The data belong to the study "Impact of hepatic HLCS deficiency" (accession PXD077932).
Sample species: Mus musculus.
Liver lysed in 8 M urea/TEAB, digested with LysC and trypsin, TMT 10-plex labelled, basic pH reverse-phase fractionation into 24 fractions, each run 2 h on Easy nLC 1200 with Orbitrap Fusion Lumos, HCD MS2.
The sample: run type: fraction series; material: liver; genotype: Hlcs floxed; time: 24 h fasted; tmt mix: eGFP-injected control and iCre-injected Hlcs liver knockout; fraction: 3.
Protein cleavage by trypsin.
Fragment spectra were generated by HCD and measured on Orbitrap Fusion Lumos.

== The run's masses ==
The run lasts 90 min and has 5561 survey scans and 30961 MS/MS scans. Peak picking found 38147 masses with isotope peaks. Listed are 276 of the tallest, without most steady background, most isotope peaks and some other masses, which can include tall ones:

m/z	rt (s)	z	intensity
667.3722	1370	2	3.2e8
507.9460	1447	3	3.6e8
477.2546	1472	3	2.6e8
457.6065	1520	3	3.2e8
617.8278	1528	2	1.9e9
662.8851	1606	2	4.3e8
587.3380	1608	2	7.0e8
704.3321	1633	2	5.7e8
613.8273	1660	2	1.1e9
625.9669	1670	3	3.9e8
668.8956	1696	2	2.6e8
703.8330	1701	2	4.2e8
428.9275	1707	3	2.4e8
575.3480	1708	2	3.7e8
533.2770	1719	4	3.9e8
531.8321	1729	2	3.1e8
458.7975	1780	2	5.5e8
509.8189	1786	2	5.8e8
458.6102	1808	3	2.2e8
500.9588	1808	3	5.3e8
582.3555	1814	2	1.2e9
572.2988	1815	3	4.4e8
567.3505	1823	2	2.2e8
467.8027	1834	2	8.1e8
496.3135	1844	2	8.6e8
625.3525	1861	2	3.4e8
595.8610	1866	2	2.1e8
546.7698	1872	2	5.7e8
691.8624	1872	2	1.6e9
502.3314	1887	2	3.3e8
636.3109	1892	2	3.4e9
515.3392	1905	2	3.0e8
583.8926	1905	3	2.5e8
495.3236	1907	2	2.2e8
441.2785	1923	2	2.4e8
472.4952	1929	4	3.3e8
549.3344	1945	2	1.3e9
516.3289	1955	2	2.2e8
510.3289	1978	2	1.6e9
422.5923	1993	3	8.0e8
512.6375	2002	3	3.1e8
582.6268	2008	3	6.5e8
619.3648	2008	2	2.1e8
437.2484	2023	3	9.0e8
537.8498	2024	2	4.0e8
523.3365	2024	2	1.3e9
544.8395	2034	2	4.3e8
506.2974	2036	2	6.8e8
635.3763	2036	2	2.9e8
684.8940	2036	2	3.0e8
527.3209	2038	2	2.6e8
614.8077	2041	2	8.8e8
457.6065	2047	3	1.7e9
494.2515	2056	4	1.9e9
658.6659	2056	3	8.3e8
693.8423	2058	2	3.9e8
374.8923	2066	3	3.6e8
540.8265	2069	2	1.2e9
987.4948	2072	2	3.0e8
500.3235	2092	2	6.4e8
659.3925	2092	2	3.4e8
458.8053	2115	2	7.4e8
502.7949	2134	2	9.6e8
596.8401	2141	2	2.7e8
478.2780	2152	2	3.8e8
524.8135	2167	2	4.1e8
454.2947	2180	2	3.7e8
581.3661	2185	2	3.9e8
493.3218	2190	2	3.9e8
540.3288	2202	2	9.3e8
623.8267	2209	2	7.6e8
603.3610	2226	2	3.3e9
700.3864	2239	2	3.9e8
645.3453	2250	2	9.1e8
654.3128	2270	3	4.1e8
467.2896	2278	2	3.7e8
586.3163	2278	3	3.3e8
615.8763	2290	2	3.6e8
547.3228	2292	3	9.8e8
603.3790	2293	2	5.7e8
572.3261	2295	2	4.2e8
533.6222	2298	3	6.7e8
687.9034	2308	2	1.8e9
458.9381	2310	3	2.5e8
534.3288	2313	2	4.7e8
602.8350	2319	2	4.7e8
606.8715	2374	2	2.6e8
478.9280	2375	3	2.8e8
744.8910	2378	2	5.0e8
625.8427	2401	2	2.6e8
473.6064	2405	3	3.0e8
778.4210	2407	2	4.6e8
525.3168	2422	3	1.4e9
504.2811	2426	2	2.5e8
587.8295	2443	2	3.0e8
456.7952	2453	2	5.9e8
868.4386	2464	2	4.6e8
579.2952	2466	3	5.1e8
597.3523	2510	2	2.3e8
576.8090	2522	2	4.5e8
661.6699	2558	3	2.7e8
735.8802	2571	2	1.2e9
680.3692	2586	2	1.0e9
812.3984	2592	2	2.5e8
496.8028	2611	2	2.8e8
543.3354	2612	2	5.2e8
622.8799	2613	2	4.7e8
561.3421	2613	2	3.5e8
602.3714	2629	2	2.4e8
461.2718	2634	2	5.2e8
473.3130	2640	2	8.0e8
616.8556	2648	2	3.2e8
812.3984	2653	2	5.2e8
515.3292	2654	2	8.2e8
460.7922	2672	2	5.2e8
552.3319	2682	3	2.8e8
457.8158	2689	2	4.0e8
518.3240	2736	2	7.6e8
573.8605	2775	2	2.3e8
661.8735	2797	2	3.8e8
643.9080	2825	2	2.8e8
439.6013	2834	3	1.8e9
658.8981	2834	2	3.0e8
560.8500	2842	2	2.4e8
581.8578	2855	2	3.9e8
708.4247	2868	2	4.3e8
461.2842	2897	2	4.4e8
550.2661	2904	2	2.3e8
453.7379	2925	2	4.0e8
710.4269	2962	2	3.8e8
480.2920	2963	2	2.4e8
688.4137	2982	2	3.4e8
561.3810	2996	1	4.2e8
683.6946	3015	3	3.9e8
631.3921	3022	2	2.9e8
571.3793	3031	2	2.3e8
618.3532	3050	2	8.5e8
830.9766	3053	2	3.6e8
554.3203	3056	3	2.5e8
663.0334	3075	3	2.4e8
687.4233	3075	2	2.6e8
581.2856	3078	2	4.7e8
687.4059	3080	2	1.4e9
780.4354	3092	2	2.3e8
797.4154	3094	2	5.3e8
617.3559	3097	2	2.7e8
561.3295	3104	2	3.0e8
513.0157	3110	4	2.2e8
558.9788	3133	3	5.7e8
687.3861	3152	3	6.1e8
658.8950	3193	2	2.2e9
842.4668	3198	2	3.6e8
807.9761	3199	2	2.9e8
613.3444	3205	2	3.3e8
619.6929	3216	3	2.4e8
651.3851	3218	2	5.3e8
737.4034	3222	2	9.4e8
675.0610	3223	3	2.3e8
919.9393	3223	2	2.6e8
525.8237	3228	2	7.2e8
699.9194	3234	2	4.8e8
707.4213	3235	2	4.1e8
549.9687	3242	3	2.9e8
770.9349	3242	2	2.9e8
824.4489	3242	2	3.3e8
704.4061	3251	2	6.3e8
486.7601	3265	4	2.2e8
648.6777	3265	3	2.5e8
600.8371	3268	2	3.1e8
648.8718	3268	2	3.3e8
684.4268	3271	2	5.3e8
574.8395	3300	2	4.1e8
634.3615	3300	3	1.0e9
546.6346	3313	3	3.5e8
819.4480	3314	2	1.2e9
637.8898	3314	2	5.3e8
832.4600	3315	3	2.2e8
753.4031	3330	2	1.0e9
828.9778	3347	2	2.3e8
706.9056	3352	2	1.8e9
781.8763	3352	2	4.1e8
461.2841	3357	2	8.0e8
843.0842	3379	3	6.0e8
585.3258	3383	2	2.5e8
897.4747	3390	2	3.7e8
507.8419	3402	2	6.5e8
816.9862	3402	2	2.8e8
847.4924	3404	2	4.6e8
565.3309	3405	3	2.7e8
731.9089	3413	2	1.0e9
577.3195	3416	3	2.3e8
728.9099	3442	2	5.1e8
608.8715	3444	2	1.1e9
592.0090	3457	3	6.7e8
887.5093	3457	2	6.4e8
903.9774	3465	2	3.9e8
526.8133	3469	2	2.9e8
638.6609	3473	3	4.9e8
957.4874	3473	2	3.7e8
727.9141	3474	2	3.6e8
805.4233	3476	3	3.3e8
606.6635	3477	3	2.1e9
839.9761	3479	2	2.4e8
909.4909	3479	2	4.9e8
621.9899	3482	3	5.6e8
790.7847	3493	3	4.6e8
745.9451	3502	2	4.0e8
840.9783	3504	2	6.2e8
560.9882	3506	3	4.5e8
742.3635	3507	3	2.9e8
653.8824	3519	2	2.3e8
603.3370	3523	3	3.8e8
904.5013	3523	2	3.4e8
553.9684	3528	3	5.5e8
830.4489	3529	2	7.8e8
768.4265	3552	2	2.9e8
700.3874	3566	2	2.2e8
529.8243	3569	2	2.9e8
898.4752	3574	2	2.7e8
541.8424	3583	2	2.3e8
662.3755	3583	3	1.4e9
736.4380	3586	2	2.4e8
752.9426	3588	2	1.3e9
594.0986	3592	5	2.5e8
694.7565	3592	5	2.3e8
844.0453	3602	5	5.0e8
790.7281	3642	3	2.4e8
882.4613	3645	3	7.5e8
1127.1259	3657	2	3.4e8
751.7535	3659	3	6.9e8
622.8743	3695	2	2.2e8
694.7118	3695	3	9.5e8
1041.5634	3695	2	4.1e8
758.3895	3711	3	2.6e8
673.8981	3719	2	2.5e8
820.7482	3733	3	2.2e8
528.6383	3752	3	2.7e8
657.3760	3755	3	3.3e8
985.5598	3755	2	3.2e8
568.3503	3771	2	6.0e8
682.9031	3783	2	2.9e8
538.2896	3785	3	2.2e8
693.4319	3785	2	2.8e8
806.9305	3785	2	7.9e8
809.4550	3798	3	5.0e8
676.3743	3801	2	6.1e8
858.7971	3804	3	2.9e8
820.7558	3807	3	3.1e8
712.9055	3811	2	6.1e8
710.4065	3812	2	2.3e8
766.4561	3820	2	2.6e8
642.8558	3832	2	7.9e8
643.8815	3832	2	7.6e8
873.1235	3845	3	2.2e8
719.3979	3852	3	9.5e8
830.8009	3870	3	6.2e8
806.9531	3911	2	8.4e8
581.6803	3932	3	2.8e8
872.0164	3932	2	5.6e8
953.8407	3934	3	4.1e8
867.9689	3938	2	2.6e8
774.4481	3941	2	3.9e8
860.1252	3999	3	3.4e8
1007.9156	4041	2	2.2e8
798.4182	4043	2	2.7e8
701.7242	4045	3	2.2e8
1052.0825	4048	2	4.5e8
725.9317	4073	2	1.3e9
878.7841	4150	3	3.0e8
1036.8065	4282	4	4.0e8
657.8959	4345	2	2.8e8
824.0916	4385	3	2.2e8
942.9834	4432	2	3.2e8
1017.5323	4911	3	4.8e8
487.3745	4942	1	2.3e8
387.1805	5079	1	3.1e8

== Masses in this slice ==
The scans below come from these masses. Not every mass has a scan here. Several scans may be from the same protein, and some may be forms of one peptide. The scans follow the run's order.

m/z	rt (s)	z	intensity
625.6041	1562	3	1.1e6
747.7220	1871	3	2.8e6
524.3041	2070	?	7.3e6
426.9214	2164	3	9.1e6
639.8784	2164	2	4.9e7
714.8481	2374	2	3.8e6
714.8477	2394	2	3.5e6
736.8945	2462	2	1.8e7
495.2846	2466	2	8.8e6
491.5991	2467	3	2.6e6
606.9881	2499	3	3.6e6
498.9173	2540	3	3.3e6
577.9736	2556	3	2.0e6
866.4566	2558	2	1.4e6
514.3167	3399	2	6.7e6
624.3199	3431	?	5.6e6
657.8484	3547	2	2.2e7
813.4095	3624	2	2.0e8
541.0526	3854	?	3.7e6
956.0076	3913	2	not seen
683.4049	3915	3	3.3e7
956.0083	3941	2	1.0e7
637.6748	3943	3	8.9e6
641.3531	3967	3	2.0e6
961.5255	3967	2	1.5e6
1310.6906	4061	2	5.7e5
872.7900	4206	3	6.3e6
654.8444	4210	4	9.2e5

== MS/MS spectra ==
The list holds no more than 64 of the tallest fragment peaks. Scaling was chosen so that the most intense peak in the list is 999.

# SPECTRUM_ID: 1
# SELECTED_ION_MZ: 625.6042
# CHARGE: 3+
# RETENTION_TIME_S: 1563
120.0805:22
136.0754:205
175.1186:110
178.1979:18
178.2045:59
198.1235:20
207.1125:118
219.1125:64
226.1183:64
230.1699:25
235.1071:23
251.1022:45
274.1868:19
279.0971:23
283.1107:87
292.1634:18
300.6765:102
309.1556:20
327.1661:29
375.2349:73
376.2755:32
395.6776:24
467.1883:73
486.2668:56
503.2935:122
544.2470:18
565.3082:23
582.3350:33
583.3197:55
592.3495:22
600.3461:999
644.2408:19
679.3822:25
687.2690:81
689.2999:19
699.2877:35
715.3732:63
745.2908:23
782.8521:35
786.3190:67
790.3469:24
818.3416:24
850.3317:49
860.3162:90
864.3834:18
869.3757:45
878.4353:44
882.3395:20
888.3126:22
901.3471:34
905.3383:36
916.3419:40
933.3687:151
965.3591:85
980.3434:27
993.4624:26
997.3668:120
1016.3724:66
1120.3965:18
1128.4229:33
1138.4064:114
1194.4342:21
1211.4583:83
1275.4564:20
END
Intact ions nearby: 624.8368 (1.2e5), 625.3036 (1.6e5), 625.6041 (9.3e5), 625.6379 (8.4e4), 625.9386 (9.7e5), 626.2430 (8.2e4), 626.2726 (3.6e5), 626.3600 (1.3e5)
Shortlist: {"M(ox)YGRDNEDYDPQTVR": 0.99}
Protein: Ubiquitin carboxyl-terminal hydrolase 9X (Usp9x, P70398)
What each peak is: Y immonium (136.0754) | y1 (175.1186) | internal PQ-CO (198.1235) | internal PQ (226.1183) | internal DY-CO (251.1022) | y2 (274.1868) | internal DY (279.0971) | a2 (283.1107) | y5-NH3++ (292.1634) | y5++ (300.6765) | internal PQT-H2O (309.1556) | internal PQT (327.1661) | y3 (375.2349) | y4-NH3 (486.2668) | y4 (503.2935) | y5-H2O (582.3350) | y5-NH3 (583.3197) | y5 (600.3461) | b6-CH4SO (689.2999) | y6 (715.3732) | y13++ (782.8521) | b7-CH4SO (818.3416) | y14++ (864.3834) | y7 (878.4353) | b7 (882.3395) | b8-CH4SO (933.3687) | b8-NH3 (980.3434) | y8 (993.4624) | b8 (997.3668) | b10-CH4SO (1211.4583) | b10 (1275.4564)

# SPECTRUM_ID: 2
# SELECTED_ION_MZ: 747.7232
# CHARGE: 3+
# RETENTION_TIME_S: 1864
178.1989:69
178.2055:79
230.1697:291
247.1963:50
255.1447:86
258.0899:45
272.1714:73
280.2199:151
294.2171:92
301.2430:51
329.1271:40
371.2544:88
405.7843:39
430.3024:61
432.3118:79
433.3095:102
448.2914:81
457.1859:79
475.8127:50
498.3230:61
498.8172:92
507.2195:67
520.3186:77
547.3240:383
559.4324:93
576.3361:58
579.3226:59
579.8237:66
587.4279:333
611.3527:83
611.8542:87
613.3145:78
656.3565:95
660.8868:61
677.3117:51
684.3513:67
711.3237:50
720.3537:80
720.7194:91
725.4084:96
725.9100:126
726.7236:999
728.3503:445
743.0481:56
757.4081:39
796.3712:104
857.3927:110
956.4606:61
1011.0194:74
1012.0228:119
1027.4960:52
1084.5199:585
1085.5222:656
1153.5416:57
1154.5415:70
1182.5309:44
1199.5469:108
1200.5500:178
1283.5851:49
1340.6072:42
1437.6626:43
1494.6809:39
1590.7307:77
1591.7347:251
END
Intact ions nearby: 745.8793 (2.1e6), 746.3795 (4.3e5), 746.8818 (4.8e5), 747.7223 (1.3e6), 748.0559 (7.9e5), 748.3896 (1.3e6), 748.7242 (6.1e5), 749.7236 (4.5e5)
Shortlist: {"(tmt)-K(tmt)PGPGM(ox)N(deam)GAVEPC(cam)AQPR": 0.95}
Protein: Na(+)/H(+) exchange regulatory cofactor NHE-RF3 (Pdzk1, Q9JIL4)
What each peak is: tag ion (230.1697) | y2-NH3 (255.1447) | y2 (272.1714) | b1++ (294.2171) | internal PC(cam)A (329.1271) | b3++ (371.2544) | b5++ (448.2914) | internal PC(cam)AQ (457.1859) | a1 (559.4324) | b7++ (579.3226) | b7++ isotope (579.8237) | b1 (587.4279) | y6-NH3 (711.3237) | y6 (728.3503) | b11++ (757.4081) | y7 (857.3927) | y8 (956.4606) | y9 (1027.4960) | y10 (1084.5199) | y10 isotope (1085.5222) | y11 (1199.5469) | y16-CH4SO (1590.7307)

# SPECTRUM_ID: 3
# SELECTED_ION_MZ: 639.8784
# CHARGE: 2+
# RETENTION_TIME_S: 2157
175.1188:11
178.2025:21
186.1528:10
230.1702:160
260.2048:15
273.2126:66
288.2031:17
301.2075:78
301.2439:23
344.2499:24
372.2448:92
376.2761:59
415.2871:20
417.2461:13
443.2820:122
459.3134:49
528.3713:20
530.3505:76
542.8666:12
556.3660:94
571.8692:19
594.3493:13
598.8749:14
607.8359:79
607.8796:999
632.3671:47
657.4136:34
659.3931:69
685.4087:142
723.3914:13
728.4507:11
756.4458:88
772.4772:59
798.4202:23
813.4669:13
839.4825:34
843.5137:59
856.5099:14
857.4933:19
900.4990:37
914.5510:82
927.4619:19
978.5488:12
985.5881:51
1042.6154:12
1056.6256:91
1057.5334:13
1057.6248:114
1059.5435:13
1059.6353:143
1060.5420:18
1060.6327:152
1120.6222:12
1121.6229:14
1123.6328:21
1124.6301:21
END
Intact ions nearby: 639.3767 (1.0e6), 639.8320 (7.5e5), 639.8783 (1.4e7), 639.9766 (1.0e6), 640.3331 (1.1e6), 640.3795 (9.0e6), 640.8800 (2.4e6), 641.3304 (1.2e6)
Shortlist: {"(tmt)-AAALEAM(ox)K(tmt)": 0.99}
Protein: Stress-induced-phosphoprotein 1 (Stip1, Q60864)
What each peak is: tag ion (230.1702) | a1 (273.2126) | b1 (301.2075) | a2 (344.2499) | b2 (372.2448) | y1 (376.2761) | a3 (415.2871) | b3 (443.2820) | y2-CH4SO (459.3134) | a4 (528.3713) | y3-CH4SO (530.3505) | b4 (556.3660) | y3 (594.3493) | precursor-CH4SO++ (607.8796) | a5 (657.4136) | y4-CH4SO (659.3931) | b5 (685.4087) | y4 (723.3914) | a6 (728.4507) | b6 (756.4458) | y5-CH4SO (772.4772) | b7-CH4SO (839.4825) | y6-CH4SO (843.5137) | y7-CH4SO (914.5510) | y7 (978.5488)

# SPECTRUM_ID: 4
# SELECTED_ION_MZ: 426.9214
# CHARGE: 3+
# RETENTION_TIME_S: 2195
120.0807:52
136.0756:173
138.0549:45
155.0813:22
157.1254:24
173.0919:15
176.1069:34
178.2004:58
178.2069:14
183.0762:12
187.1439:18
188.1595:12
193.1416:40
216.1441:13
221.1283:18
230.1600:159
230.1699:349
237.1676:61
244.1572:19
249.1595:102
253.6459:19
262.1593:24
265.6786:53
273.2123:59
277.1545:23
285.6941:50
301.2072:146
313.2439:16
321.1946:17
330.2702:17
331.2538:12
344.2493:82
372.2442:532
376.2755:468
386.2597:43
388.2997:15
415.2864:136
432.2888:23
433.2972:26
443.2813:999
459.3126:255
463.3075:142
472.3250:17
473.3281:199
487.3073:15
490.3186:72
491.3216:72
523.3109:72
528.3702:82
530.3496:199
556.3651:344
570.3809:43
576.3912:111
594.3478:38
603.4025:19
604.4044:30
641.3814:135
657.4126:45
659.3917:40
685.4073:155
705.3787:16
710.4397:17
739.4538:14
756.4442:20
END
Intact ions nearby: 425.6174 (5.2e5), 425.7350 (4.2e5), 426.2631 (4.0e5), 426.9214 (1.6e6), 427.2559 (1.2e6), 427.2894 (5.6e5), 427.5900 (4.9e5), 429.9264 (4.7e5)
The same neutral mass as scan 3, in a different charge state. The peaks in common include scan 3's b1, b2, b3, b4, b5, b6, y1 and y3.
Shortlist: {"(tmt)-AAALEAM(ox)K(tmt)": 0.99}
Protein: Stress-induced-phosphoprotein 1 (Stip1, Q60864)
What each peak is: y2-CH4SO++ (230.1600) | tag ion (230.1699) | y2-NH3++ (253.6459) | y2++ (262.1593) | a1 (273.2123) | b1 (301.2072) | a2 (344.2493) | b2 (372.2442) | y1 (376.2755) | a3 (415.2864) | b3 (443.2813) | y2-CH4SO (459.3126) | y2 (523.3109) | a4 (528.3702) | y3-CH4SO (530.3496) | b4 (556.3651) | y3 (594.3478) | a5 (657.4126) | y4-CH4SO (659.3917) | b5 (685.4073) | y4-H2O (705.3787) | b6 (756.4442)

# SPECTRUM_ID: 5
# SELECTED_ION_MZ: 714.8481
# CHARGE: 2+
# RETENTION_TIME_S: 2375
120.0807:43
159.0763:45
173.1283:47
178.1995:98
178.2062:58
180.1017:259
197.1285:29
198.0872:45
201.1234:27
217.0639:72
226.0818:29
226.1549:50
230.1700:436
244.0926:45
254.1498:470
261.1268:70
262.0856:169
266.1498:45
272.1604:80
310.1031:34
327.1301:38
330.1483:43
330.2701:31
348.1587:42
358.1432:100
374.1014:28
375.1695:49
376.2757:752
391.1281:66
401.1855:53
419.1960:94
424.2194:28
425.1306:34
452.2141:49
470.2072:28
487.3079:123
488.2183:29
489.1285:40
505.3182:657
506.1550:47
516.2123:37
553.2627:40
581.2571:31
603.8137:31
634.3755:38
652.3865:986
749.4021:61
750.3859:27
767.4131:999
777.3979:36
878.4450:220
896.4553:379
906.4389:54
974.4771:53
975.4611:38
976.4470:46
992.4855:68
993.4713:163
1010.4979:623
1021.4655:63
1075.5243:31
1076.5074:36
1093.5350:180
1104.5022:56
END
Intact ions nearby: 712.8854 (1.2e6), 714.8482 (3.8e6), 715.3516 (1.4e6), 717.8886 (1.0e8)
Shortlist: {"ASLM(ox)NEDFEK(tmt)": 0.99}
Protein: Protein kinase C and casein kinase substrate in neurons protein 2 (Pacsin2, Q9WVE8)
What each peak is: F immonium (120.0807) | b2 (159.0763) | internal SL-CO (173.1283) | internal SL (201.1234) | internal NE-H2O (226.0818) | tag ion (230.1700) | internal NE (244.0926) | b3-H2O (254.1498) | internal LM(ox) (261.1268) | internal M(ox)N (262.0856) | b3 (272.1604) | internal SLM(ox)-H2O (330.1483) | internal SLM(ox) (348.1587) | internal LM(ox)N (375.1695) | y1 (376.2757) | internal M(ox)NE (391.1281) | b4-H2O (401.1855) | b4 (419.1960) | y2-H2O (487.3079) | y2 (505.3182) | internal M(ox)NED (506.1550) | b5-NH3 (516.2123) | y3-H2O (634.3755) | y3 (652.3865) | y4-H2O (749.4021) | y4-NH3 (750.3859) | y4 (767.4131) | y5-H2O (878.4450) | y5 (896.4553) | y6-H2O (992.4855) | y6-NH3 (993.4713) | y6 (1010.4979) | y7-CH4SO (1093.5350)

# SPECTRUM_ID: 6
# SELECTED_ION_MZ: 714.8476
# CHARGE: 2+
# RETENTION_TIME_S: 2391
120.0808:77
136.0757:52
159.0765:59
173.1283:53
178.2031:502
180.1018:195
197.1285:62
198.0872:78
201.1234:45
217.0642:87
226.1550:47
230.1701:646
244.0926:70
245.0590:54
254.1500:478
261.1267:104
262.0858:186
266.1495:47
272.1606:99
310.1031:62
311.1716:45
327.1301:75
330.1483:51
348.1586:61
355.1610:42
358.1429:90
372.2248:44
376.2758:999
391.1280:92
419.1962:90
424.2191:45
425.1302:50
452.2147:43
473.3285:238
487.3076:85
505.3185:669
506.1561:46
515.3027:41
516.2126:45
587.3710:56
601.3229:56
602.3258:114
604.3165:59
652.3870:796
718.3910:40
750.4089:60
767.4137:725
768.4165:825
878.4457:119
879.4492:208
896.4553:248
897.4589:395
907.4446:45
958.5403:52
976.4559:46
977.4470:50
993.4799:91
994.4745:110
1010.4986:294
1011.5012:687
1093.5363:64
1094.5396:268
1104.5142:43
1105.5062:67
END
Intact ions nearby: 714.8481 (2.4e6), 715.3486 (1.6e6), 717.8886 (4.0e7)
The same precursor as scan 5 and at about the same time. Recurring here: scan 5's b3, b4, y1, y2, y3, y4, y5 and y6.
Shortlist: {"ASLM(ox)NEDFEK(tmt)": 0.99}
Protein: Protein kinase C and casein kinase substrate in neurons protein 2 (Pacsin2, Q9WVE8)
What each peak is: F immonium (120.0808) | b2 (159.0765) | internal SL-CO (173.1283) | internal SL (201.1234) | tag ion (230.1701) | internal NE (244.0926) | b3-H2O (254.1500) | internal LM(ox) (261.1267) | internal M(ox)N (262.0858) | b3 (272.1606) | internal SLM(ox)-H2O (330.1483) | internal SLM(ox) (348.1586) | y1 (376.2758) | internal M(ox)NE (391.1280) | b4 (419.1962) | y2-H2O (487.3076) | y2 (505.3185) | internal M(ox)NED (506.1561) | b5-NH3 (516.2126) | y3 (652.3870) | y4 (767.4137) | y5-H2O (878.4457) | y5 (896.4553) | y6-NH3 (993.4799) | y6-NH3 isotope (994.4745) | y6 (1010.4986) | y7-CH4SO (1093.5363)

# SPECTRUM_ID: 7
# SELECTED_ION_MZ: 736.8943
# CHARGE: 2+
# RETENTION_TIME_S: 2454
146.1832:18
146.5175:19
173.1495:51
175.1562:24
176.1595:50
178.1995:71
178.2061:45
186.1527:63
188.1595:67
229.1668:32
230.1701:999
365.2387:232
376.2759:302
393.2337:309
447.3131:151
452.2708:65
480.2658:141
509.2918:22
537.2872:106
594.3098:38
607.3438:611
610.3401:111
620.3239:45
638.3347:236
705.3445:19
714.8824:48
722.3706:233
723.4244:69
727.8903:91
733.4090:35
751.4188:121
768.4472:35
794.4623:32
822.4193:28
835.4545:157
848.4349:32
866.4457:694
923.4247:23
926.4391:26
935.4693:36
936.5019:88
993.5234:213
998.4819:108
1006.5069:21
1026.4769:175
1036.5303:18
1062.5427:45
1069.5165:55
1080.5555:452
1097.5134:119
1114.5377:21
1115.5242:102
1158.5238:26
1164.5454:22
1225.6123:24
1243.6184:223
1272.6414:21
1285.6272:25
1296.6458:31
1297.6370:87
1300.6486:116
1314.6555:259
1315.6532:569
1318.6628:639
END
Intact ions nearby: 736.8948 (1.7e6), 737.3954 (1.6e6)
Shortlist: {"(tmt)-YSGTLDC(cam)AK(tmt)": 0.99}
Protein: Mitochondrial carnitine/acylcarnitine carrier protein (Slc25a20, Q9Z2Z6)
What each peak is: tag ion (230.1701) | a1 (365.2387) | y1 (376.2759) | b1 (393.2337) | y2 (447.3131) | a2 (452.2708) | b2 (480.2658) | a3 (509.2918) | b3 (537.2872) | y3 (607.3438) | a4 (610.3401) | b4-H2O (620.3239) | b4 (638.3347) | y4-NH3 (705.3445) | y4 (722.3706) | a5 (723.4244) | precursor-H2O++ (727.8903) | b5-H2O (733.4090) | b5 (751.4188) | y5 (835.4545) | b6-H2O (848.4349) | b6 (866.4457) | y6 (936.5019) | y7 (993.5234) | a7 (998.4819) | b7 (1026.4769) | y8-H2O (1062.5427) | a8 (1069.5165) | y8 (1080.5555) | b8 (1097.5134)

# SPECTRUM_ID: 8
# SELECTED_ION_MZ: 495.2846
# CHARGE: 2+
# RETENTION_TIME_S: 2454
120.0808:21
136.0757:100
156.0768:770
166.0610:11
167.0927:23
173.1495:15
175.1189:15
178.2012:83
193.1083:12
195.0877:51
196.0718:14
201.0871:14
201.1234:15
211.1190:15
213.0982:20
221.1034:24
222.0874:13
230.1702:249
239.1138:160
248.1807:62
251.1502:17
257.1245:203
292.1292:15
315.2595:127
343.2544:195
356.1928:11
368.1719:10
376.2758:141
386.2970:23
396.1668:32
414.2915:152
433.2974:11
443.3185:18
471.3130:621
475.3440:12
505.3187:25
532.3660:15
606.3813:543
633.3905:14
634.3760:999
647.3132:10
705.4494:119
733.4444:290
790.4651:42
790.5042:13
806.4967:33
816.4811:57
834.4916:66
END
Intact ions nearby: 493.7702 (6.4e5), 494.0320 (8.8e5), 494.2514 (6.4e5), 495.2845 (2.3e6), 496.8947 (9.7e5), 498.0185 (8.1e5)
Shortlist: {"(tmt)-IAGYVTH": 0.99}
Protein: Small ribosomal subunit protein eS17 (Rps17, P63276)
What each peak is: Y immonium (136.0757) | y1 (156.0768) | internal VT (201.1234) | tag ion (230.1702) | y2-H2O (239.1138) | y2 (257.1245) | internal AGY (292.1292) | a1 (315.2595) | b1 (343.2544) | y3 (356.1928) | a2 (386.2970) | b2 (414.2915) | a3 (443.3185) | b3 (471.3130) | a4 (606.3813) | b4 (634.3760) | y6 (647.3132) | a5 (705.4494) | b5 (733.4444) | a6 (806.4967) | b6-H2O (816.4811) | b6 (834.4916)

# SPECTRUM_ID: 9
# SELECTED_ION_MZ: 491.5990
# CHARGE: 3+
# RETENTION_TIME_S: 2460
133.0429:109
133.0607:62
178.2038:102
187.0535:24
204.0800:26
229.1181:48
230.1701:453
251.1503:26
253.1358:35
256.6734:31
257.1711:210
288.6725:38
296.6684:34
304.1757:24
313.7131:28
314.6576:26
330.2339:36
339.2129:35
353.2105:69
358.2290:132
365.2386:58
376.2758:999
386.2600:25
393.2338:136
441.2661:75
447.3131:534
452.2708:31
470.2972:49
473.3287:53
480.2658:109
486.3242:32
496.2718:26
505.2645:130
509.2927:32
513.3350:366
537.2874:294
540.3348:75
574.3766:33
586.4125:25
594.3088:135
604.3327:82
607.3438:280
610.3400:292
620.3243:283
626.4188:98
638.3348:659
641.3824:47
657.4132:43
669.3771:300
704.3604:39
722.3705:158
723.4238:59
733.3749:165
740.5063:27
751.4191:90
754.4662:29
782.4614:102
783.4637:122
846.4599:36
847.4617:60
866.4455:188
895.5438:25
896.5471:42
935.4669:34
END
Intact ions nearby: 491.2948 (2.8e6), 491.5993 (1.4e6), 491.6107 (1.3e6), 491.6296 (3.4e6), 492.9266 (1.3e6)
The same neutral mass as scan 7, in a different charge state and at about the same time. The peaks in common include scan 7's b3, b4, b5, b6, y1, y2, y3 and y4.
Shortlist: {"(tmt)-YSGTLDC(cam)AK(tmt)": 0.99}
Protein: Mitochondrial carnitine/acylcarnitine carrier protein (Slc25a20, Q9Z2Z6)
What each peak is: C(cam) immonium (133.0429) | internal LD (229.1181) | tag ion (230.1701) | y3++ (304.1757) | a1 (365.2386) | y1 (376.2758) | b1 (393.2338) | y2 (447.3131) | a2 (452.2708) | b2 (480.2658) | a3 (509.2927) | b3 (537.2874) | y3 (607.3438) | a4 (610.3400) | b4-H2O (620.3243) | b4 (638.3348) | y4-H2O (704.3604) | y4 (722.3705) | a5 (723.4238) | b5 (751.4191) | b6 (866.4455)
Probable co-eluting peptide: (tmt)-QM(ox)VEILHK(tmt) (3+), giving b2 (505.2645) | y2 (513.3350) | b3 (604.3327) | y3 (626.4188) | b4 (733.3749) | b5 (846.4599)

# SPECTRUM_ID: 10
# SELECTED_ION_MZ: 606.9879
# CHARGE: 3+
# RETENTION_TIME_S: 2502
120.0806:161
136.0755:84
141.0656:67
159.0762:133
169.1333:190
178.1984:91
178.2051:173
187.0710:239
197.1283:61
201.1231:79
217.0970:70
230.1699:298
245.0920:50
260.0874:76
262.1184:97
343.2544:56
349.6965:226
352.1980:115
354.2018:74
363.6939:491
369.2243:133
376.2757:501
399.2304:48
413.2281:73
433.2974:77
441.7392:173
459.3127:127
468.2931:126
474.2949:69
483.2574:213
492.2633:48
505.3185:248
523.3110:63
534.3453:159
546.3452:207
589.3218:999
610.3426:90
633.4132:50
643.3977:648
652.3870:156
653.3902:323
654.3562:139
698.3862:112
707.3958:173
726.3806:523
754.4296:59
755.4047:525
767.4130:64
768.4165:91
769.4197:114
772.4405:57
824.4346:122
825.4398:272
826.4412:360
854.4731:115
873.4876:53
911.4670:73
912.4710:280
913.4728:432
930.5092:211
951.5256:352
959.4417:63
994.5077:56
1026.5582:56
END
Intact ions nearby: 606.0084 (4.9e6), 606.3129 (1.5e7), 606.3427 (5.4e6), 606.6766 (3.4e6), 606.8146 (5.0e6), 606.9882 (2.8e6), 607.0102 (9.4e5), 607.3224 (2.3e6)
Shortlist: {"(tmt)-LMDHVGTEPSM(ox)K(tmt)": 0.99}
Protein: Dolichyl-diphosphooligosaccharide--protein glycosyltransferase subunit 2 (Rpn2, Q9DBG6)
What each peak is: tag ion (230.1699) | b1 (343.2544) | y4++ (354.2018) | b4++ (363.6939) | y1 (376.2757) | b5++ (413.2281) | b6++ (441.7392) | y2-CH4SO (459.3127) | b2 (474.2949) | b7-H2O++ (483.2574) | b7++ (492.2633) | y2 (523.3110) | y3-CH4SO (546.3452) | b3 (589.3218) | y3 (610.3426) | y4-CH4SO (643.3977) | a4 (698.3862) | y4 (707.3958) | b4 (726.3806) | y5-CH4SO (772.4405) | y6-CH4SO (873.4876) | y7-CH4SO (930.5092) | y7 (994.5077)

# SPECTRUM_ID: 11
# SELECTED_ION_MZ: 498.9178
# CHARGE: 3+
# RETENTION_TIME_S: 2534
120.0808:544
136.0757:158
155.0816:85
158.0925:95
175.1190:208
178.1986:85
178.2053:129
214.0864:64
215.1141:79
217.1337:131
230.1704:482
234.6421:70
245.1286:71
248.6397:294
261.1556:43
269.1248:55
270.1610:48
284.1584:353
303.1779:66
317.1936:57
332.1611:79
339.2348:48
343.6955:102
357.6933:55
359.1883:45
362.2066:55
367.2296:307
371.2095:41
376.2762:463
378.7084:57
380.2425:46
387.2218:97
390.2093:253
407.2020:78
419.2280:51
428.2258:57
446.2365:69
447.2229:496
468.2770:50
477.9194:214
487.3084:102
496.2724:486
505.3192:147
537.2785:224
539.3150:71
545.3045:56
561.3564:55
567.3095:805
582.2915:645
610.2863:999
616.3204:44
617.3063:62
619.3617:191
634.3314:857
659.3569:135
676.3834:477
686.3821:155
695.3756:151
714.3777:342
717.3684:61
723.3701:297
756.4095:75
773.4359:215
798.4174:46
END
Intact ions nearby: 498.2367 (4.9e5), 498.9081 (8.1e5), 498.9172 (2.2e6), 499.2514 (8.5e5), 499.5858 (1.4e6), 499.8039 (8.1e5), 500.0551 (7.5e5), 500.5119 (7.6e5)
Shortlist: {"(tmt)-HEAFM(ox)PFSAGR": 0.99}
Protein: Cytochrome P450 2D26 (Cyp2d26, Q8CIM7)
What each peak is: F immonium (120.0808) | y1-NH3 (158.0925) | y1 (175.1190) | y2-NH3 (215.1141) | internal PF-CO (217.1337) | tag ion (230.1704) | internal PF (245.1286) | b2++ (248.6397) | b3++ (284.1584) | y3 (303.1779) | internal PFS (332.1611) | a1 (339.2348) | b4++ (357.6933) | b1 (367.2296) | y4 (390.2093) | a2 (468.2770) | b2 (496.2724) | y5 (537.2785) | a3 (539.3150) | b3 (567.3095) | y6-H2O (616.3204) | y6-NH3 (617.3063) | y6 (634.3314) | a4 (686.3821) | b4 (714.3777) | y7-CH4SO (717.3684)

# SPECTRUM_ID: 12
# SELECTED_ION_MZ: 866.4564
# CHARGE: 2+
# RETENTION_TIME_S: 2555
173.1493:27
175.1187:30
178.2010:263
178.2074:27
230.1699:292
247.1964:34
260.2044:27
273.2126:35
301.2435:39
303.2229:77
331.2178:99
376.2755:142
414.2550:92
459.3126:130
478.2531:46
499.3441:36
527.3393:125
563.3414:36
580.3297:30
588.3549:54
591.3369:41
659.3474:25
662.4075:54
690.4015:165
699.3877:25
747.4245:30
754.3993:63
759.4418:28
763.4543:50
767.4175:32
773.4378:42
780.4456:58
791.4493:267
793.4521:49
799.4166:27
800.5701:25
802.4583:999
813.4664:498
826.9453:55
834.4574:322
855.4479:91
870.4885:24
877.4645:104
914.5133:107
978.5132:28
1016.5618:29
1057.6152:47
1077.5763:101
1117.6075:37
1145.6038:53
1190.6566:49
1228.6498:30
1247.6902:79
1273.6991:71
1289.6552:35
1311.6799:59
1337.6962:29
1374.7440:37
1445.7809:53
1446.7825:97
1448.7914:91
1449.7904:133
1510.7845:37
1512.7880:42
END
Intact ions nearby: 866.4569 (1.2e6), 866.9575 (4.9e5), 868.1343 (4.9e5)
Shortlist: {"(tmt)-TM(ox)LYTPQEM(ox)K(tmt)": 0.90}
Protein: RuvB-like 1 (Ruvbl1, P60122)
What each peak is: tag ion (230.1699) | a1 (303.2229) | b1 (331.2178) | y1 (376.2755) | b2-CH4SO (414.2550) | y2-CH4SO (459.3126) | b2 (478.2531) | b3-CH4SO (527.3393) | a3 (563.3414) | y3-CH4SO (588.3549) | b3 (591.3369) | b4-CH4SO (690.4015) | b4 (754.3993) | b5-CH4SO (791.4493) | y5-CH4SO (813.4664) | precursor-CH4SO++ (834.4574) | b5 (855.4479) | y5 (877.4645) | y6-CH4SO (914.5133) | y6 (978.5132) | b7-CH4SO (1016.5618) | y7-CH4SO (1077.5763) | b8-CH4SO (1145.6038) | y8-CH4SO (1190.6566) | y9-CH4SO (1337.6962)

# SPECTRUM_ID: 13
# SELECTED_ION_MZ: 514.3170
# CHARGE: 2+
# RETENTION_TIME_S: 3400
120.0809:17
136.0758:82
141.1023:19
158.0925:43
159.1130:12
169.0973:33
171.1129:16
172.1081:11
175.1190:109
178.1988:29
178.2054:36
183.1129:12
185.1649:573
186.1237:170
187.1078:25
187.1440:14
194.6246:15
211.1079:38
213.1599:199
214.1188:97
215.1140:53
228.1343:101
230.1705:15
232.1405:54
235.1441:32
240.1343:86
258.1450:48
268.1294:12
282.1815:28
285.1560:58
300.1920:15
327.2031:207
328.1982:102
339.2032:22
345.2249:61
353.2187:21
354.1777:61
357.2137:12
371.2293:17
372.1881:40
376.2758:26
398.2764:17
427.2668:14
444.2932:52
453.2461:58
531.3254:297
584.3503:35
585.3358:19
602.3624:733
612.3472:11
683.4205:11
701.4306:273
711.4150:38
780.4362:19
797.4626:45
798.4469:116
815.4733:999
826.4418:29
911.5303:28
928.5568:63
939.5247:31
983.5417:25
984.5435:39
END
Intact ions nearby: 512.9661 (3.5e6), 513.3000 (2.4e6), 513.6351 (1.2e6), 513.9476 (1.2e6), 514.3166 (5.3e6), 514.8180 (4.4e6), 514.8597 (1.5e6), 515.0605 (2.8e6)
Shortlist: {"VINVASVLGR": 0.99}
Protein: Cis-retinol/androgen dehydrogenase type 3 (Rdh9, Q76LB8)
What each peak is: y1-NH3 (158.0925) | internal SV-CO (159.1130) | internal SV-H2O (169.0973) | internal VA (171.1129) | y1 (175.1190) | a2 (185.1649) | internal NV-CO (186.1237) | internal SV (187.1078) | b2 (213.1599) | internal NV (214.1188) | y2-NH3 (215.1140) | internal IN (228.1343) | y2 (232.1405) | internal VAS-H2O (240.1343) | internal VAS (258.1450) | internal SVL-H2O (282.1815) | internal NVA (285.1560) | internal SVL (300.1920) | b3 (327.2031) | y3-NH3 (328.1982) | y3 (345.2249) | internal VASV (357.2137) | internal ASVL (371.2293) | internal NVAS (372.1881) | y4-NH3 (427.2668) | y4 (444.2932) | y5 (531.3254) | y6-NH3 (585.3358) | y6 (602.3624) | y7 (701.4306) | y8-H2O (797.4626) | y8-NH3 (798.4469) | y8 (815.4733) | y9-NH3 (911.5303) | y9 (928.5568)

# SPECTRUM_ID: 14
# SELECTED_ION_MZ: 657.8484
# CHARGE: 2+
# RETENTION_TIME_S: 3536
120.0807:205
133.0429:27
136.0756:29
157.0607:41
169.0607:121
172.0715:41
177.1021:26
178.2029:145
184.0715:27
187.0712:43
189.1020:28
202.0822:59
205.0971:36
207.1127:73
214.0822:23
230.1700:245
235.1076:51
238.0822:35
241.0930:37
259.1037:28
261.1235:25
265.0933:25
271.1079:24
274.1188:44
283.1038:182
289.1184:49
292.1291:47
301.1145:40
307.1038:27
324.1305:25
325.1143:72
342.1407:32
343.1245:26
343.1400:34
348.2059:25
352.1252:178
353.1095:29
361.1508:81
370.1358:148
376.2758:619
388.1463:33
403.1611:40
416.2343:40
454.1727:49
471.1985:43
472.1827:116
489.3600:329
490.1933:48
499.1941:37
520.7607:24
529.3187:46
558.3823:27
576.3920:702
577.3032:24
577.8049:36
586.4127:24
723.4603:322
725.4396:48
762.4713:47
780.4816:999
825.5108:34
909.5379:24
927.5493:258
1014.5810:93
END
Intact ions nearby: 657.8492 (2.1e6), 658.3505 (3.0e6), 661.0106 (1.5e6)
Shortlist: {"EGNSFGFSLK(tmt)": 0.99}
Protein: Na(+)/H(+) exchange regulatory cofactor NHE-RF3 (Pdzk1, Q9JIL4)
What each peak is: F immonium (120.0807) | b2-H2O (169.0607) | internal GN (172.0715) | internal FG-CO (177.1021) | internal NS-H2O (184.0715) | b2 (187.0712) | internal NS (202.0822) | internal FG (205.0971) | internal SF-CO (207.1127) | tag ion (230.1700) | internal SF (235.1076) | internal GNS-H2O (241.0930) | internal GNS (259.1037) | internal SFG-H2O (274.1188) | b3-H2O (283.1038) | internal SFG (292.1291) | b3 (301.1145) | b4-H2O (370.1358) | y1 (376.2758) | b4 (388.1463) | y2 (489.3600) | y3-H2O (558.3823) | y3 (576.3920) | y4 (723.4603) | y5-H2O (762.4713) | y5 (780.4816) | y6-H2O (909.5379) | y6 (927.5493) | y7 (1014.5810)

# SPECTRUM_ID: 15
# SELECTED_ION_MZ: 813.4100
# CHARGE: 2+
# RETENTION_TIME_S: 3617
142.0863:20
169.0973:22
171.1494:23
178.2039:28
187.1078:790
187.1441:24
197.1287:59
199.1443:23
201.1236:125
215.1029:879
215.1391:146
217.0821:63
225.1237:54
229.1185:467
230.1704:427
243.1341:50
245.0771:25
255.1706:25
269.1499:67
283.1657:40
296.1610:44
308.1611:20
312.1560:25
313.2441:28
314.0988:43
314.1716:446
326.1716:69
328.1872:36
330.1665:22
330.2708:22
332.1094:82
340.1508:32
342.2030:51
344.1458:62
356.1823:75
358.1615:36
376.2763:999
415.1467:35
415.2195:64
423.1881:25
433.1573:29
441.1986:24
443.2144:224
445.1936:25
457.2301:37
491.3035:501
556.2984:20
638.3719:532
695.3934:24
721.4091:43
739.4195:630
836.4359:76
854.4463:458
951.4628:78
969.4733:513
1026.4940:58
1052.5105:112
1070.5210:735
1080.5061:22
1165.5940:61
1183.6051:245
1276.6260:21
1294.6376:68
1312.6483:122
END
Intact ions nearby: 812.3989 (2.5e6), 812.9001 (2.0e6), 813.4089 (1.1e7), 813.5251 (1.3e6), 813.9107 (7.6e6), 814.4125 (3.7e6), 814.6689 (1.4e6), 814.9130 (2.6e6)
Shortlist: not identified

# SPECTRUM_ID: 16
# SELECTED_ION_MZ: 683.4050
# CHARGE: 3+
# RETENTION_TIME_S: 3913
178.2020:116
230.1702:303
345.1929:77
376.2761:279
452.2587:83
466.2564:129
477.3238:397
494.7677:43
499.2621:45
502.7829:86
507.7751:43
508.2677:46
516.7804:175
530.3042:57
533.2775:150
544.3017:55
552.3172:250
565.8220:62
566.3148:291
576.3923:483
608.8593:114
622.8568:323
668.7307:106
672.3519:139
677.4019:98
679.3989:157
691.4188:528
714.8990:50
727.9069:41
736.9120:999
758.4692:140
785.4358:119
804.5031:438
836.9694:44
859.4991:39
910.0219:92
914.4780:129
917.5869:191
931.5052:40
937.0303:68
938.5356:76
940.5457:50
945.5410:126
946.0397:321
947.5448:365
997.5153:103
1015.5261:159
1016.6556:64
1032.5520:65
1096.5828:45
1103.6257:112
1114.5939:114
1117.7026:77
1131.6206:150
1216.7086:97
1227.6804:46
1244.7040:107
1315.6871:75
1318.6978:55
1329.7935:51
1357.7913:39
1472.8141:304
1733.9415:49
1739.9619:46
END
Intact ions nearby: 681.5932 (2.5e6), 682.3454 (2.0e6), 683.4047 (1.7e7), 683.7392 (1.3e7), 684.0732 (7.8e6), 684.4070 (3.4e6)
Shortlist: {"(tmt)-TSDRLETVILDVTK(tmt)": 0.99}
Protein: Cis-retinol/androgen dehydrogenase type 3 (Rdh9, Q76LB8) (or a close relative)
What each peak is: tag ion (230.1702) | b4++ (345.1929) | y1 (376.2761) | b6++ (466.2564) | y2 (477.3238) | b7-H2O++ (507.7751) | b7-NH3++ (508.2677) | b7++ (516.7804) | b3 (533.2775) | b8++ (566.3148) | y3 (576.3923) | b9++ (622.8568) | b4-NH3 (672.3519) | precursor-H2O+++ (677.4019) | b10++ (679.3989) | y4 (691.4188) | b11-H2O++ (727.9069) | b11++ (736.9120) | y11++ (758.4692) | b5-NH3 (785.4358) | y5 (804.5031) | b13++ (836.9694) | y13++ (859.4991) | b6-NH3 (914.4780) | y6 (917.5869) | b6 (931.5052) | b7-NH3 (1015.5261) | y7 (1016.6556) | b7 (1032.5520) | a8 (1103.6257) | b8-NH3 (1114.5939) | y8 (1117.7026) | b8 (1131.6206) | a9 (1216.7086) | b9-NH3 (1227.6804) | b9 (1244.7040) | a10 (1329.7935) | b10 (1357.7913) | b11 (1472.8141)

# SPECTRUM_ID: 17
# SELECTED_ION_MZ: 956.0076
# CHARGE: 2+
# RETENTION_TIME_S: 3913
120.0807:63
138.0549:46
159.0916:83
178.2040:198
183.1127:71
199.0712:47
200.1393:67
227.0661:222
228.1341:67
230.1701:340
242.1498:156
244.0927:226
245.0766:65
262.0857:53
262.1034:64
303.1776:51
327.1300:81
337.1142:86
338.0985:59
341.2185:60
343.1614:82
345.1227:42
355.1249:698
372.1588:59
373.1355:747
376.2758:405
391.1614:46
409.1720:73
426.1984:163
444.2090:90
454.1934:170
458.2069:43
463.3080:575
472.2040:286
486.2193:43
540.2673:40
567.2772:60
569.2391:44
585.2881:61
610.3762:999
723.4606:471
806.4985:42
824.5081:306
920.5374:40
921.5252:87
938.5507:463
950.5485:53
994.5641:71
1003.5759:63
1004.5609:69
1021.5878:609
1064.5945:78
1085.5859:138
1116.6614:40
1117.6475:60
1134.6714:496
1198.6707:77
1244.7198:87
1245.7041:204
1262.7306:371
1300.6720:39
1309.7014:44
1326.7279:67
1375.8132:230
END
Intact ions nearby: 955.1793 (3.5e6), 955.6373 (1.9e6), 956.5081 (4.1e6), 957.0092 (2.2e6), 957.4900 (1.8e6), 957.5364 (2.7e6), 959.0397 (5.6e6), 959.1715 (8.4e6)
Shortlist: {"EDQVIQLM(ox)NTIFSK(tmt)": 0.99}
Protein: Dolichyl-diphosphooligosaccharide--protein glycosyltransferase subunit 2 (Rpn2, Q9DBG6)
What each peak is: F immonium (120.0807) | internal QV-CO (200.1393) | b2-H2O (227.0661) | internal QV (228.1341) | tag ion (230.1701) | internal IQ (242.1498) | internal DQ (244.0927) | b2 (245.0766) | internal M(ox)N (262.0857) | internal QVI (341.2185) | internal DQV (343.1614) | b3-H2O (355.1249) | b3 (373.1355) | y1 (376.2758) | a4 (444.2090) | b4-H2O (454.1934) | y2 (463.3080) | b4 (472.2040) | b5-H2O (567.2772) | b5 (585.2881) | y3 (610.3762) | y4 (723.4606) | y5-H2O (806.4985) | y5 (824.5081) | y6-H2O (920.5374) | y6-NH3 (921.5252) | y6 (938.5507) | y7-CH4SO (1021.5878) | y7 (1085.5859) | y8-CH4SO (1134.6714) | y8 (1198.6707) | y9-CH4SO (1262.7306) | y9-NH3 (1309.7014) | y9 (1326.7279) | y10-CH4SO (1375.8132)

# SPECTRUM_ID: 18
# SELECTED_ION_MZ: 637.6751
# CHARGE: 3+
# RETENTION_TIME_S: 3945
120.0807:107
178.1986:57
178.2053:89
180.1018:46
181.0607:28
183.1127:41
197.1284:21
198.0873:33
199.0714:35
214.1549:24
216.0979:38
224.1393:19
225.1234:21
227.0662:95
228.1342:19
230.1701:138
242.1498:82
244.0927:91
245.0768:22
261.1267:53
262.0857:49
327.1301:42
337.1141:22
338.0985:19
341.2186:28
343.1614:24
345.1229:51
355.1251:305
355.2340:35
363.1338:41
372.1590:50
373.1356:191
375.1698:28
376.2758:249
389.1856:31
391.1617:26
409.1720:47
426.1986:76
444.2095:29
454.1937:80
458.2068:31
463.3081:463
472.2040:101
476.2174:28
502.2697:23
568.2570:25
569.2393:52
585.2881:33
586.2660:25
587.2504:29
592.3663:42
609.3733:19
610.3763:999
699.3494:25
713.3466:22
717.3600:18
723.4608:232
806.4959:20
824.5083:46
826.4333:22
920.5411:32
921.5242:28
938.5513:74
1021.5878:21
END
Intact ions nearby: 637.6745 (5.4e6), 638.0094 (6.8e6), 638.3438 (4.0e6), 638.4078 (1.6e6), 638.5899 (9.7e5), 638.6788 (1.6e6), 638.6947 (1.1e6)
The same neutral mass as scan 17, at another charge. Shared peaks include scan 17's b4, b5, y1, y2, y3, y4, y5 and y6.
Shortlist: {"EDQVIQLM(ox)NTIFSK(tmt)": 0.99}
Protein: Dolichyl-diphosphooligosaccharide--protein glycosyltransferase subunit 2 (Rpn2, Q9DBG6)
What each peak is: F immonium (120.0807) | internal NT-H2O (198.0873) | internal IQ-CO (214.1549) | internal NT (216.0979) | b2-H2O (227.0662) | internal QV (228.1342) | tag ion (230.1701) | internal IQ (242.1498) | internal DQ (244.0927) | b2 (245.0768) | internal LM(ox) (261.1267) | internal M(ox)N (262.0857) | internal QVI (341.2186) | internal DQV (343.1614) | internal M(ox)NT-H2O (345.1229) | b3-H2O (355.1251) | internal IQL (355.2340) | internal M(ox)NT (363.1338) | b3 (373.1356) | internal LM(ox)N (375.1698) | y1 (376.2758) | internal QLM(ox) (389.1856) | a4 (444.2095) | b4-H2O (454.1937) | y2 (463.3081) | b4 (472.2040) | internal LM(ox)NT (476.2174) | internal IQLM(ox) (502.2697) | b5-NH3 (568.2570) | b5 (585.2881) | y3-H2O (592.3663) | y3 (610.3763) | b6 (713.3466) | y4 (723.4608) | y5-H2O (806.4959) | y5 (824.5083) | b7 (826.4333) | y6-H2O (920.5411) | y6-NH3 (921.5242) | y6 (938.5513) | y7-CH4SO (1021.5878)

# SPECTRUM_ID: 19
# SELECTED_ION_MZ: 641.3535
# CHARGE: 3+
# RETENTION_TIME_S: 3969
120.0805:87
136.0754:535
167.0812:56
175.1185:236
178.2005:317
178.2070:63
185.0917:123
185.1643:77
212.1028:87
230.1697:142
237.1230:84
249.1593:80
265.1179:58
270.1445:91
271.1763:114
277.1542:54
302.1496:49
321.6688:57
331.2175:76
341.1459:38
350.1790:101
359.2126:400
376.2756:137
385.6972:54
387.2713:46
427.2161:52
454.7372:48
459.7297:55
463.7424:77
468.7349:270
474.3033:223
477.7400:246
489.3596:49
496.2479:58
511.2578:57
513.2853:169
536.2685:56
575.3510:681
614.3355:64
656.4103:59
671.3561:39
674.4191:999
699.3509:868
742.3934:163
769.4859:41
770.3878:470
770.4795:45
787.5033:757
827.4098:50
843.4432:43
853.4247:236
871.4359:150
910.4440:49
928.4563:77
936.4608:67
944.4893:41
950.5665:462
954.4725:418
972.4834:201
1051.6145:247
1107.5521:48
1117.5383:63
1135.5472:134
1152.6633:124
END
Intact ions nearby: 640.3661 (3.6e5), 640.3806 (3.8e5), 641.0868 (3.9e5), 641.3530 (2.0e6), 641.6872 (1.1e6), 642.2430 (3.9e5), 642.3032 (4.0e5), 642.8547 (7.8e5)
Shortlist: {"(tmt)-EPGEGATTYLVTSVLR": 0.99}
Protein: Igh protein (Igh, Q8VEA0)
What each peak is: Y immonium (136.0754) | y1 (175.1185) | tag ion (230.1697) | internal TY-CO (237.1230) | internal YL-CO (249.1593) | internal TY (265.1179) | y2-NH3 (271.1763) | internal YL (277.1542) | a1 (331.2175) | internal PGEG (341.1459) | b1 (359.2126) | y3 (387.2713) | y4 (474.3033) | b3 (513.2853) | y5 (575.3510) | y6-H2O (656.4103) | a5 (671.3561) | y6 (674.4191) | b5 (699.3509) | a6 (742.3934) | y7-H2O (769.4859) | b6 (770.3878) | y7-NH3 (770.4795) | y7 (787.5033) | a7 (843.4432) | b7-H2O (853.4247) | b7 (871.4359) | a8 (944.4893) | y8 (950.5665) | b8-H2O (954.4725) | b8 (972.4834) | y9 (1051.6145) | a9 (1107.5521) | b9-H2O (1117.5383) | b9 (1135.5472) | y10 (1152.6633)

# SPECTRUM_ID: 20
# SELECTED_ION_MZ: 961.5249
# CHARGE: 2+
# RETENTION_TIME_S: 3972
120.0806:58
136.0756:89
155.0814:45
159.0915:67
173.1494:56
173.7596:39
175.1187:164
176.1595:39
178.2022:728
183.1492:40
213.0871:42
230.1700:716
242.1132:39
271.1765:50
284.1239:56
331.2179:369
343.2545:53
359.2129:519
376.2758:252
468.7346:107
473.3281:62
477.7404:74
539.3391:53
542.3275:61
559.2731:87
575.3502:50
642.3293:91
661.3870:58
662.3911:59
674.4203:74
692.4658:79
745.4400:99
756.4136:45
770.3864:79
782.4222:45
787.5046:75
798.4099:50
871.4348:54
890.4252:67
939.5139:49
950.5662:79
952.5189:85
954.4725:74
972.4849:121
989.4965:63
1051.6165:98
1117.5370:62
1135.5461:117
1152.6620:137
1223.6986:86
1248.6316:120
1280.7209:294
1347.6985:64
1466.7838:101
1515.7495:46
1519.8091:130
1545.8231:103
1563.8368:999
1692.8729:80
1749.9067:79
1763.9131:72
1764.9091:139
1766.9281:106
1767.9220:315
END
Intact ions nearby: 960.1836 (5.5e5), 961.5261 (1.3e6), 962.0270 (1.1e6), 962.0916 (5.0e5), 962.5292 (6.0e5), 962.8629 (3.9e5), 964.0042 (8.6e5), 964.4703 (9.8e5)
The same neutral mass as scan 19, in a different charge state and at about the same time. Recurring here: scan 19's b9, y1, y5, y6, y7, y8, y9 and y10.
Shortlist: {"(tmt)-EPGEGATTYLVTSVLR": 0.99}
Protein: Igh protein (Igh, Q8VEA0)
What each peak is: Y immonium (136.0756) | internal PG (155.0814) | y1 (175.1187) | tag ion (230.1700) | y2-NH3 (271.1765) | internal PGE (284.1239) | a1 (331.2179) | b1 (359.2129) | y5 (575.3502) | b4 (642.3293) | y6 (674.4203) | b6 (770.3864) | y15++ (782.4222) | y7 (787.5046) | b7 (871.4348) | y8 (950.5662) | precursor-H2O++ (952.5189) | b8-H2O (954.4725) | b8 (972.4849) | y9 (1051.6165) | b9-H2O (1117.5370) | b9 (1135.5461) | y10 (1152.6620) | y11 (1223.6986) | b10 (1248.6316) | y12 (1280.7209) | b11 (1347.6985) | y14 (1466.7838) | y15-H2O (1545.8231) | y15 (1563.8368)

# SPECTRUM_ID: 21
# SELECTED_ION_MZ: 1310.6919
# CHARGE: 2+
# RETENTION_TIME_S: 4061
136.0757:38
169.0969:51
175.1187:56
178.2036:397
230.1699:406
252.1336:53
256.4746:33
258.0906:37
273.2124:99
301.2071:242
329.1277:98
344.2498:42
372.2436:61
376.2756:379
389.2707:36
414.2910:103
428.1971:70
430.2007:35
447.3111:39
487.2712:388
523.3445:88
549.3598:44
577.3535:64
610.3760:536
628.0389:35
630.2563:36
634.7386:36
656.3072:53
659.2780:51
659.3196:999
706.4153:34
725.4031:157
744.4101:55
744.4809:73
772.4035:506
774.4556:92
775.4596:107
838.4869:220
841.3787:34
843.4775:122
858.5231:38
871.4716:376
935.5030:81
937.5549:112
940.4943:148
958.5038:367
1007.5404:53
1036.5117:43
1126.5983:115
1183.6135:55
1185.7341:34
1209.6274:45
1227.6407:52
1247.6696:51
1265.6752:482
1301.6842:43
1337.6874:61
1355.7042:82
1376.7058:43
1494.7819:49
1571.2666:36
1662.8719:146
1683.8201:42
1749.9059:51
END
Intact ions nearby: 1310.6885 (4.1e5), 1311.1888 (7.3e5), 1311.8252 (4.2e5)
Shortlist: {"(tmt)-AADGDLVSPATQPC(cam)AVLDSFK(tmt)": 0.99}
Protein: Gamma-taxilin (Txlng, Q8BHN1)
What each peak is: internal PA (169.0969) | tag ion (230.1699) | internal PC(cam) (258.0906) | a1 (273.2124) | b1 (301.2071) | internal PC(cam)A (329.1277) | a2 (344.2498) | b2 (372.2436) | y1 (376.2756) | internal PC(cam)AV (428.1971) | b3 (487.2712) | y2 (523.3445) | y3 (610.3760) | internal PC(cam)AVLD (656.3072) | b5 (659.3196) | y4 (725.4031) | a6 (744.4101) | b6 (772.4035) | y5 (838.4869) | a7 (843.4775) | b7 (871.4716) | y6 (937.5549) | b8-H2O (940.4943) | b8 (958.5038) | b10 (1126.5983) | b11-H2O (1209.6274) | b11 (1227.6407) | y9-H2O (1247.6696) | y9 (1265.6752) | precursor-H2O++ (1301.6842) | b12-H2O (1337.6874) | b12 (1355.7042) | y10-NH3 (1376.7058) | y11 (1494.7819) | y13 (1662.8719) | b15 (1683.8201) | y14 (1749.9059)

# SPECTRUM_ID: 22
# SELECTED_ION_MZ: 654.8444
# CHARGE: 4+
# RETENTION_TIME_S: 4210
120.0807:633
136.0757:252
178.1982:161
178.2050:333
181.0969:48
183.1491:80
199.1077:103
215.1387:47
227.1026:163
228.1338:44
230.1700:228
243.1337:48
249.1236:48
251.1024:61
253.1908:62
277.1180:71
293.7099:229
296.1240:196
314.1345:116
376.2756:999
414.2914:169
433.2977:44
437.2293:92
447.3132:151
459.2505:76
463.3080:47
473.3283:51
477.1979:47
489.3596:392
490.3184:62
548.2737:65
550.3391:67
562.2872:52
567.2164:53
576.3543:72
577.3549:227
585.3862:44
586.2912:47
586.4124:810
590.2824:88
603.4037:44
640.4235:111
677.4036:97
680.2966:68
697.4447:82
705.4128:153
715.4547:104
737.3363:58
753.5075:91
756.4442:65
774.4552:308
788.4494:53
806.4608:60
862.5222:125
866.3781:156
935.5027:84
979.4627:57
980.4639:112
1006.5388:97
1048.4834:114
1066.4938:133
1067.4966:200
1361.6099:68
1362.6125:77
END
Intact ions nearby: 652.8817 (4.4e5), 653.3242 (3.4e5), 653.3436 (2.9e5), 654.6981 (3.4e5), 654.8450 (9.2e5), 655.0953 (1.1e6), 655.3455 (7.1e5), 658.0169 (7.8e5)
Shortlist: {"WLHGNEELSPESYLVFEPLK(tmt)": 0.99}
Protein: Igh protein (Igh, Q8VEA0)
What each peak is: F immonium (120.0807) | Y immonium (136.0757) | internal PE-CO (199.1077) | internal EL-CO (215.1387) | internal PE (227.1026) | tag ion (230.1700) | internal EL (243.1337) | internal FE-CO (249.1236) | internal SY (251.1024) | internal FE (277.1180) | y3++ (293.7099) | internal SPE-H2O (296.1240) | internal SPE (314.1345) | y1 (376.2756) | b3 (437.2293) | internal PESY (477.1979) | y2 (489.3596) | y3 (586.4124) | b5-H2O (590.2824) | y4-H2O (697.4447) | y4 (715.4547) | b6 (737.3363) | y5 (862.5222) | b7 (866.3781) | b8 (979.4627) | b9-H2O (1048.4834) | b9 (1066.4938) | b12-H2O (1361.6099) | b12-H2O isotope (1362.6125)

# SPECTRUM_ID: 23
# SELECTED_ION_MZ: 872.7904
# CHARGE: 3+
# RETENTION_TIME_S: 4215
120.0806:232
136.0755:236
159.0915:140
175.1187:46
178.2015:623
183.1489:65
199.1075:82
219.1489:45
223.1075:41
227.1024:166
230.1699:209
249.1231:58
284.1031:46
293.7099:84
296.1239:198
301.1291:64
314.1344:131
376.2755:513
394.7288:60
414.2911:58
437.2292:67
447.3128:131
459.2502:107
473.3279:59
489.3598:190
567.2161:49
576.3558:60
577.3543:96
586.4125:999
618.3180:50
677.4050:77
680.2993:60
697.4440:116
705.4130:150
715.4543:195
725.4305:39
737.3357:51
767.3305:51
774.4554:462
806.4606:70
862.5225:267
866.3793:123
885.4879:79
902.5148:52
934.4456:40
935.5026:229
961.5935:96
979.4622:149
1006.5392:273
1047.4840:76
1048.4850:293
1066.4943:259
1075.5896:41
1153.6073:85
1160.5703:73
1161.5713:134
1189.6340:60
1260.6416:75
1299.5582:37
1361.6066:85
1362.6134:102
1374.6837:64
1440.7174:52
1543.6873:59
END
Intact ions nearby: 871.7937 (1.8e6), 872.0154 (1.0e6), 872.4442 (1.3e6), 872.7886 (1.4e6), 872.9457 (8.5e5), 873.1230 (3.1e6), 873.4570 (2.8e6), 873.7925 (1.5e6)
The same neutral mass as scan 22, in a different charge state and at about the same time. The peaks in common include scan 22's b8, b9, y1, y2, y3, y3++, y4 and y5.
Shortlist: {"WLHGNEELSPESYLVFEPLK(tmt)": 0.99}
Protein: Igh protein (Igh, Q8VEA0)
What each peak is: F immonium (120.0806) | Y immonium (136.0755) | W immonium (159.0915) | internal PE-CO (199.1075) | internal PE (227.1024) | tag ion (230.1699) | y3++ (293.7099) | internal SPE-H2O (296.1239) | internal SPE (314.1344) | y1 (376.2755) | b3 (437.2292) | y2 (489.3598) | y3 (586.4125) | y4-H2O (697.4440) | y4 (715.4543) | b6 (737.3357) | y5 (862.5225) | b7 (866.3793) | y6 (961.5935) | b8 (979.4622) | b9-H2O (1048.4850) | b9 (1066.4943) | b12-H2O (1361.6066) | b12-H2O isotope (1362.6134)

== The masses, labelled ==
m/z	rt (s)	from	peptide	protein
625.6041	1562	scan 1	M(ox)YGRDNEDYDPQTVR	Usp9x
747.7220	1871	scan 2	(tmt)-K(tmt)PGPGM(ox)N(deam)GAVEPC(cam)AQPR	Pdzk1
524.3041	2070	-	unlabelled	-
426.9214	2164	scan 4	(tmt)-AAALEAM(ox)K(tmt)	Stip1
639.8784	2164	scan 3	(tmt)-AAALEAM(ox)K(tmt)	Stip1
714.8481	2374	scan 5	ASLM(ox)NEDFEK(tmt)	Pacsin2
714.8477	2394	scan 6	ASLM(ox)NEDFEK(tmt)	Pacsin2
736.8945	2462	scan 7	(tmt)-YSGTLDC(cam)AK(tmt)	Slc25a20
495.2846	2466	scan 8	(tmt)-IAGYVTH	Rps17
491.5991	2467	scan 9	(tmt)-YSGTLDC(cam)AK(tmt)	Slc25a20
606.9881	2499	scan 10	(tmt)-LMDHVGTEPSM(ox)K(tmt)	Rpn2
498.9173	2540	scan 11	(tmt)-HEAFM(ox)PFSAGR	Cyp2d26
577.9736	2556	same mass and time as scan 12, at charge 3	(tmt)-TM(ox)LYTPQEM(ox)K(tmt)	Ruvbl1
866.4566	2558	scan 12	(tmt)-TM(ox)LYTPQEM(ox)K(tmt)	Ruvbl1
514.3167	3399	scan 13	VINVASVLGR	Rdh9
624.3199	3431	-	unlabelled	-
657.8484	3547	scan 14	EGNSFGFSLK(tmt)	Pdzk1
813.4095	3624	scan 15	unlabelled	-
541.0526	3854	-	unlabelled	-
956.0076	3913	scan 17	EDQVIQLM(ox)NTIFSK(tmt)	Rpn2
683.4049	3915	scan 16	(tmt)-TSDRLETVILDVTK(tmt)	Rdh9 (or a close relative)
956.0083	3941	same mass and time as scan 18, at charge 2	EDQVIQLM(ox)NTIFSK(tmt)	Rpn2
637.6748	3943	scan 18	EDQVIQLM(ox)NTIFSK(tmt)	Rpn2
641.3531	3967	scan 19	(tmt)-EPGEGATTYLVTSVLR	Igh
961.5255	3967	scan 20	(tmt)-EPGEGATTYLVTSVLR	Igh
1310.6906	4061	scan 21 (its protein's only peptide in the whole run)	(tmt)-AADGDLVSPATQPC(cam)AVLDSFK(tmt)	Txlng (rests on one peptide)
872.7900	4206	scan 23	WLHGNEELSPESYLVFEPLK(tmt)	Igh
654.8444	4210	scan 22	WLHGNEELSPESYLVFEPLK(tmt)	Igh

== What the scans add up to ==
- Scans 2 and 14: 2 peptides of Na(+)/H(+) exchange regulatory cofactor NHE-RF3 (Pdzk1, Q9JIL4). These scans cover residues 118-134 and 141-150 of its 519 residues.
- Scans 10, 17 and 18: 2 peptides of Dolichyl-diphosphooligosaccharide--protein glycosyltransferase subunit 2 (Rpn2, Q9DBG6). These scans cover residues 218-243 of its 631 residues.
- Scans 13 and 16: 2 peptides of Cis-retinol/androgen dehydrogenase type 3 (Rdh9, Q76LB8). These scans cover residues 73-86 and 159-168 of its 317 residues. 1 of the peptides could also come from a close relative.
- Scans 19, 20, 22 and 23: 2 peptides of Igh protein (Igh, Q8VEA0). These scans cover residues 395-430 of its 484 residues.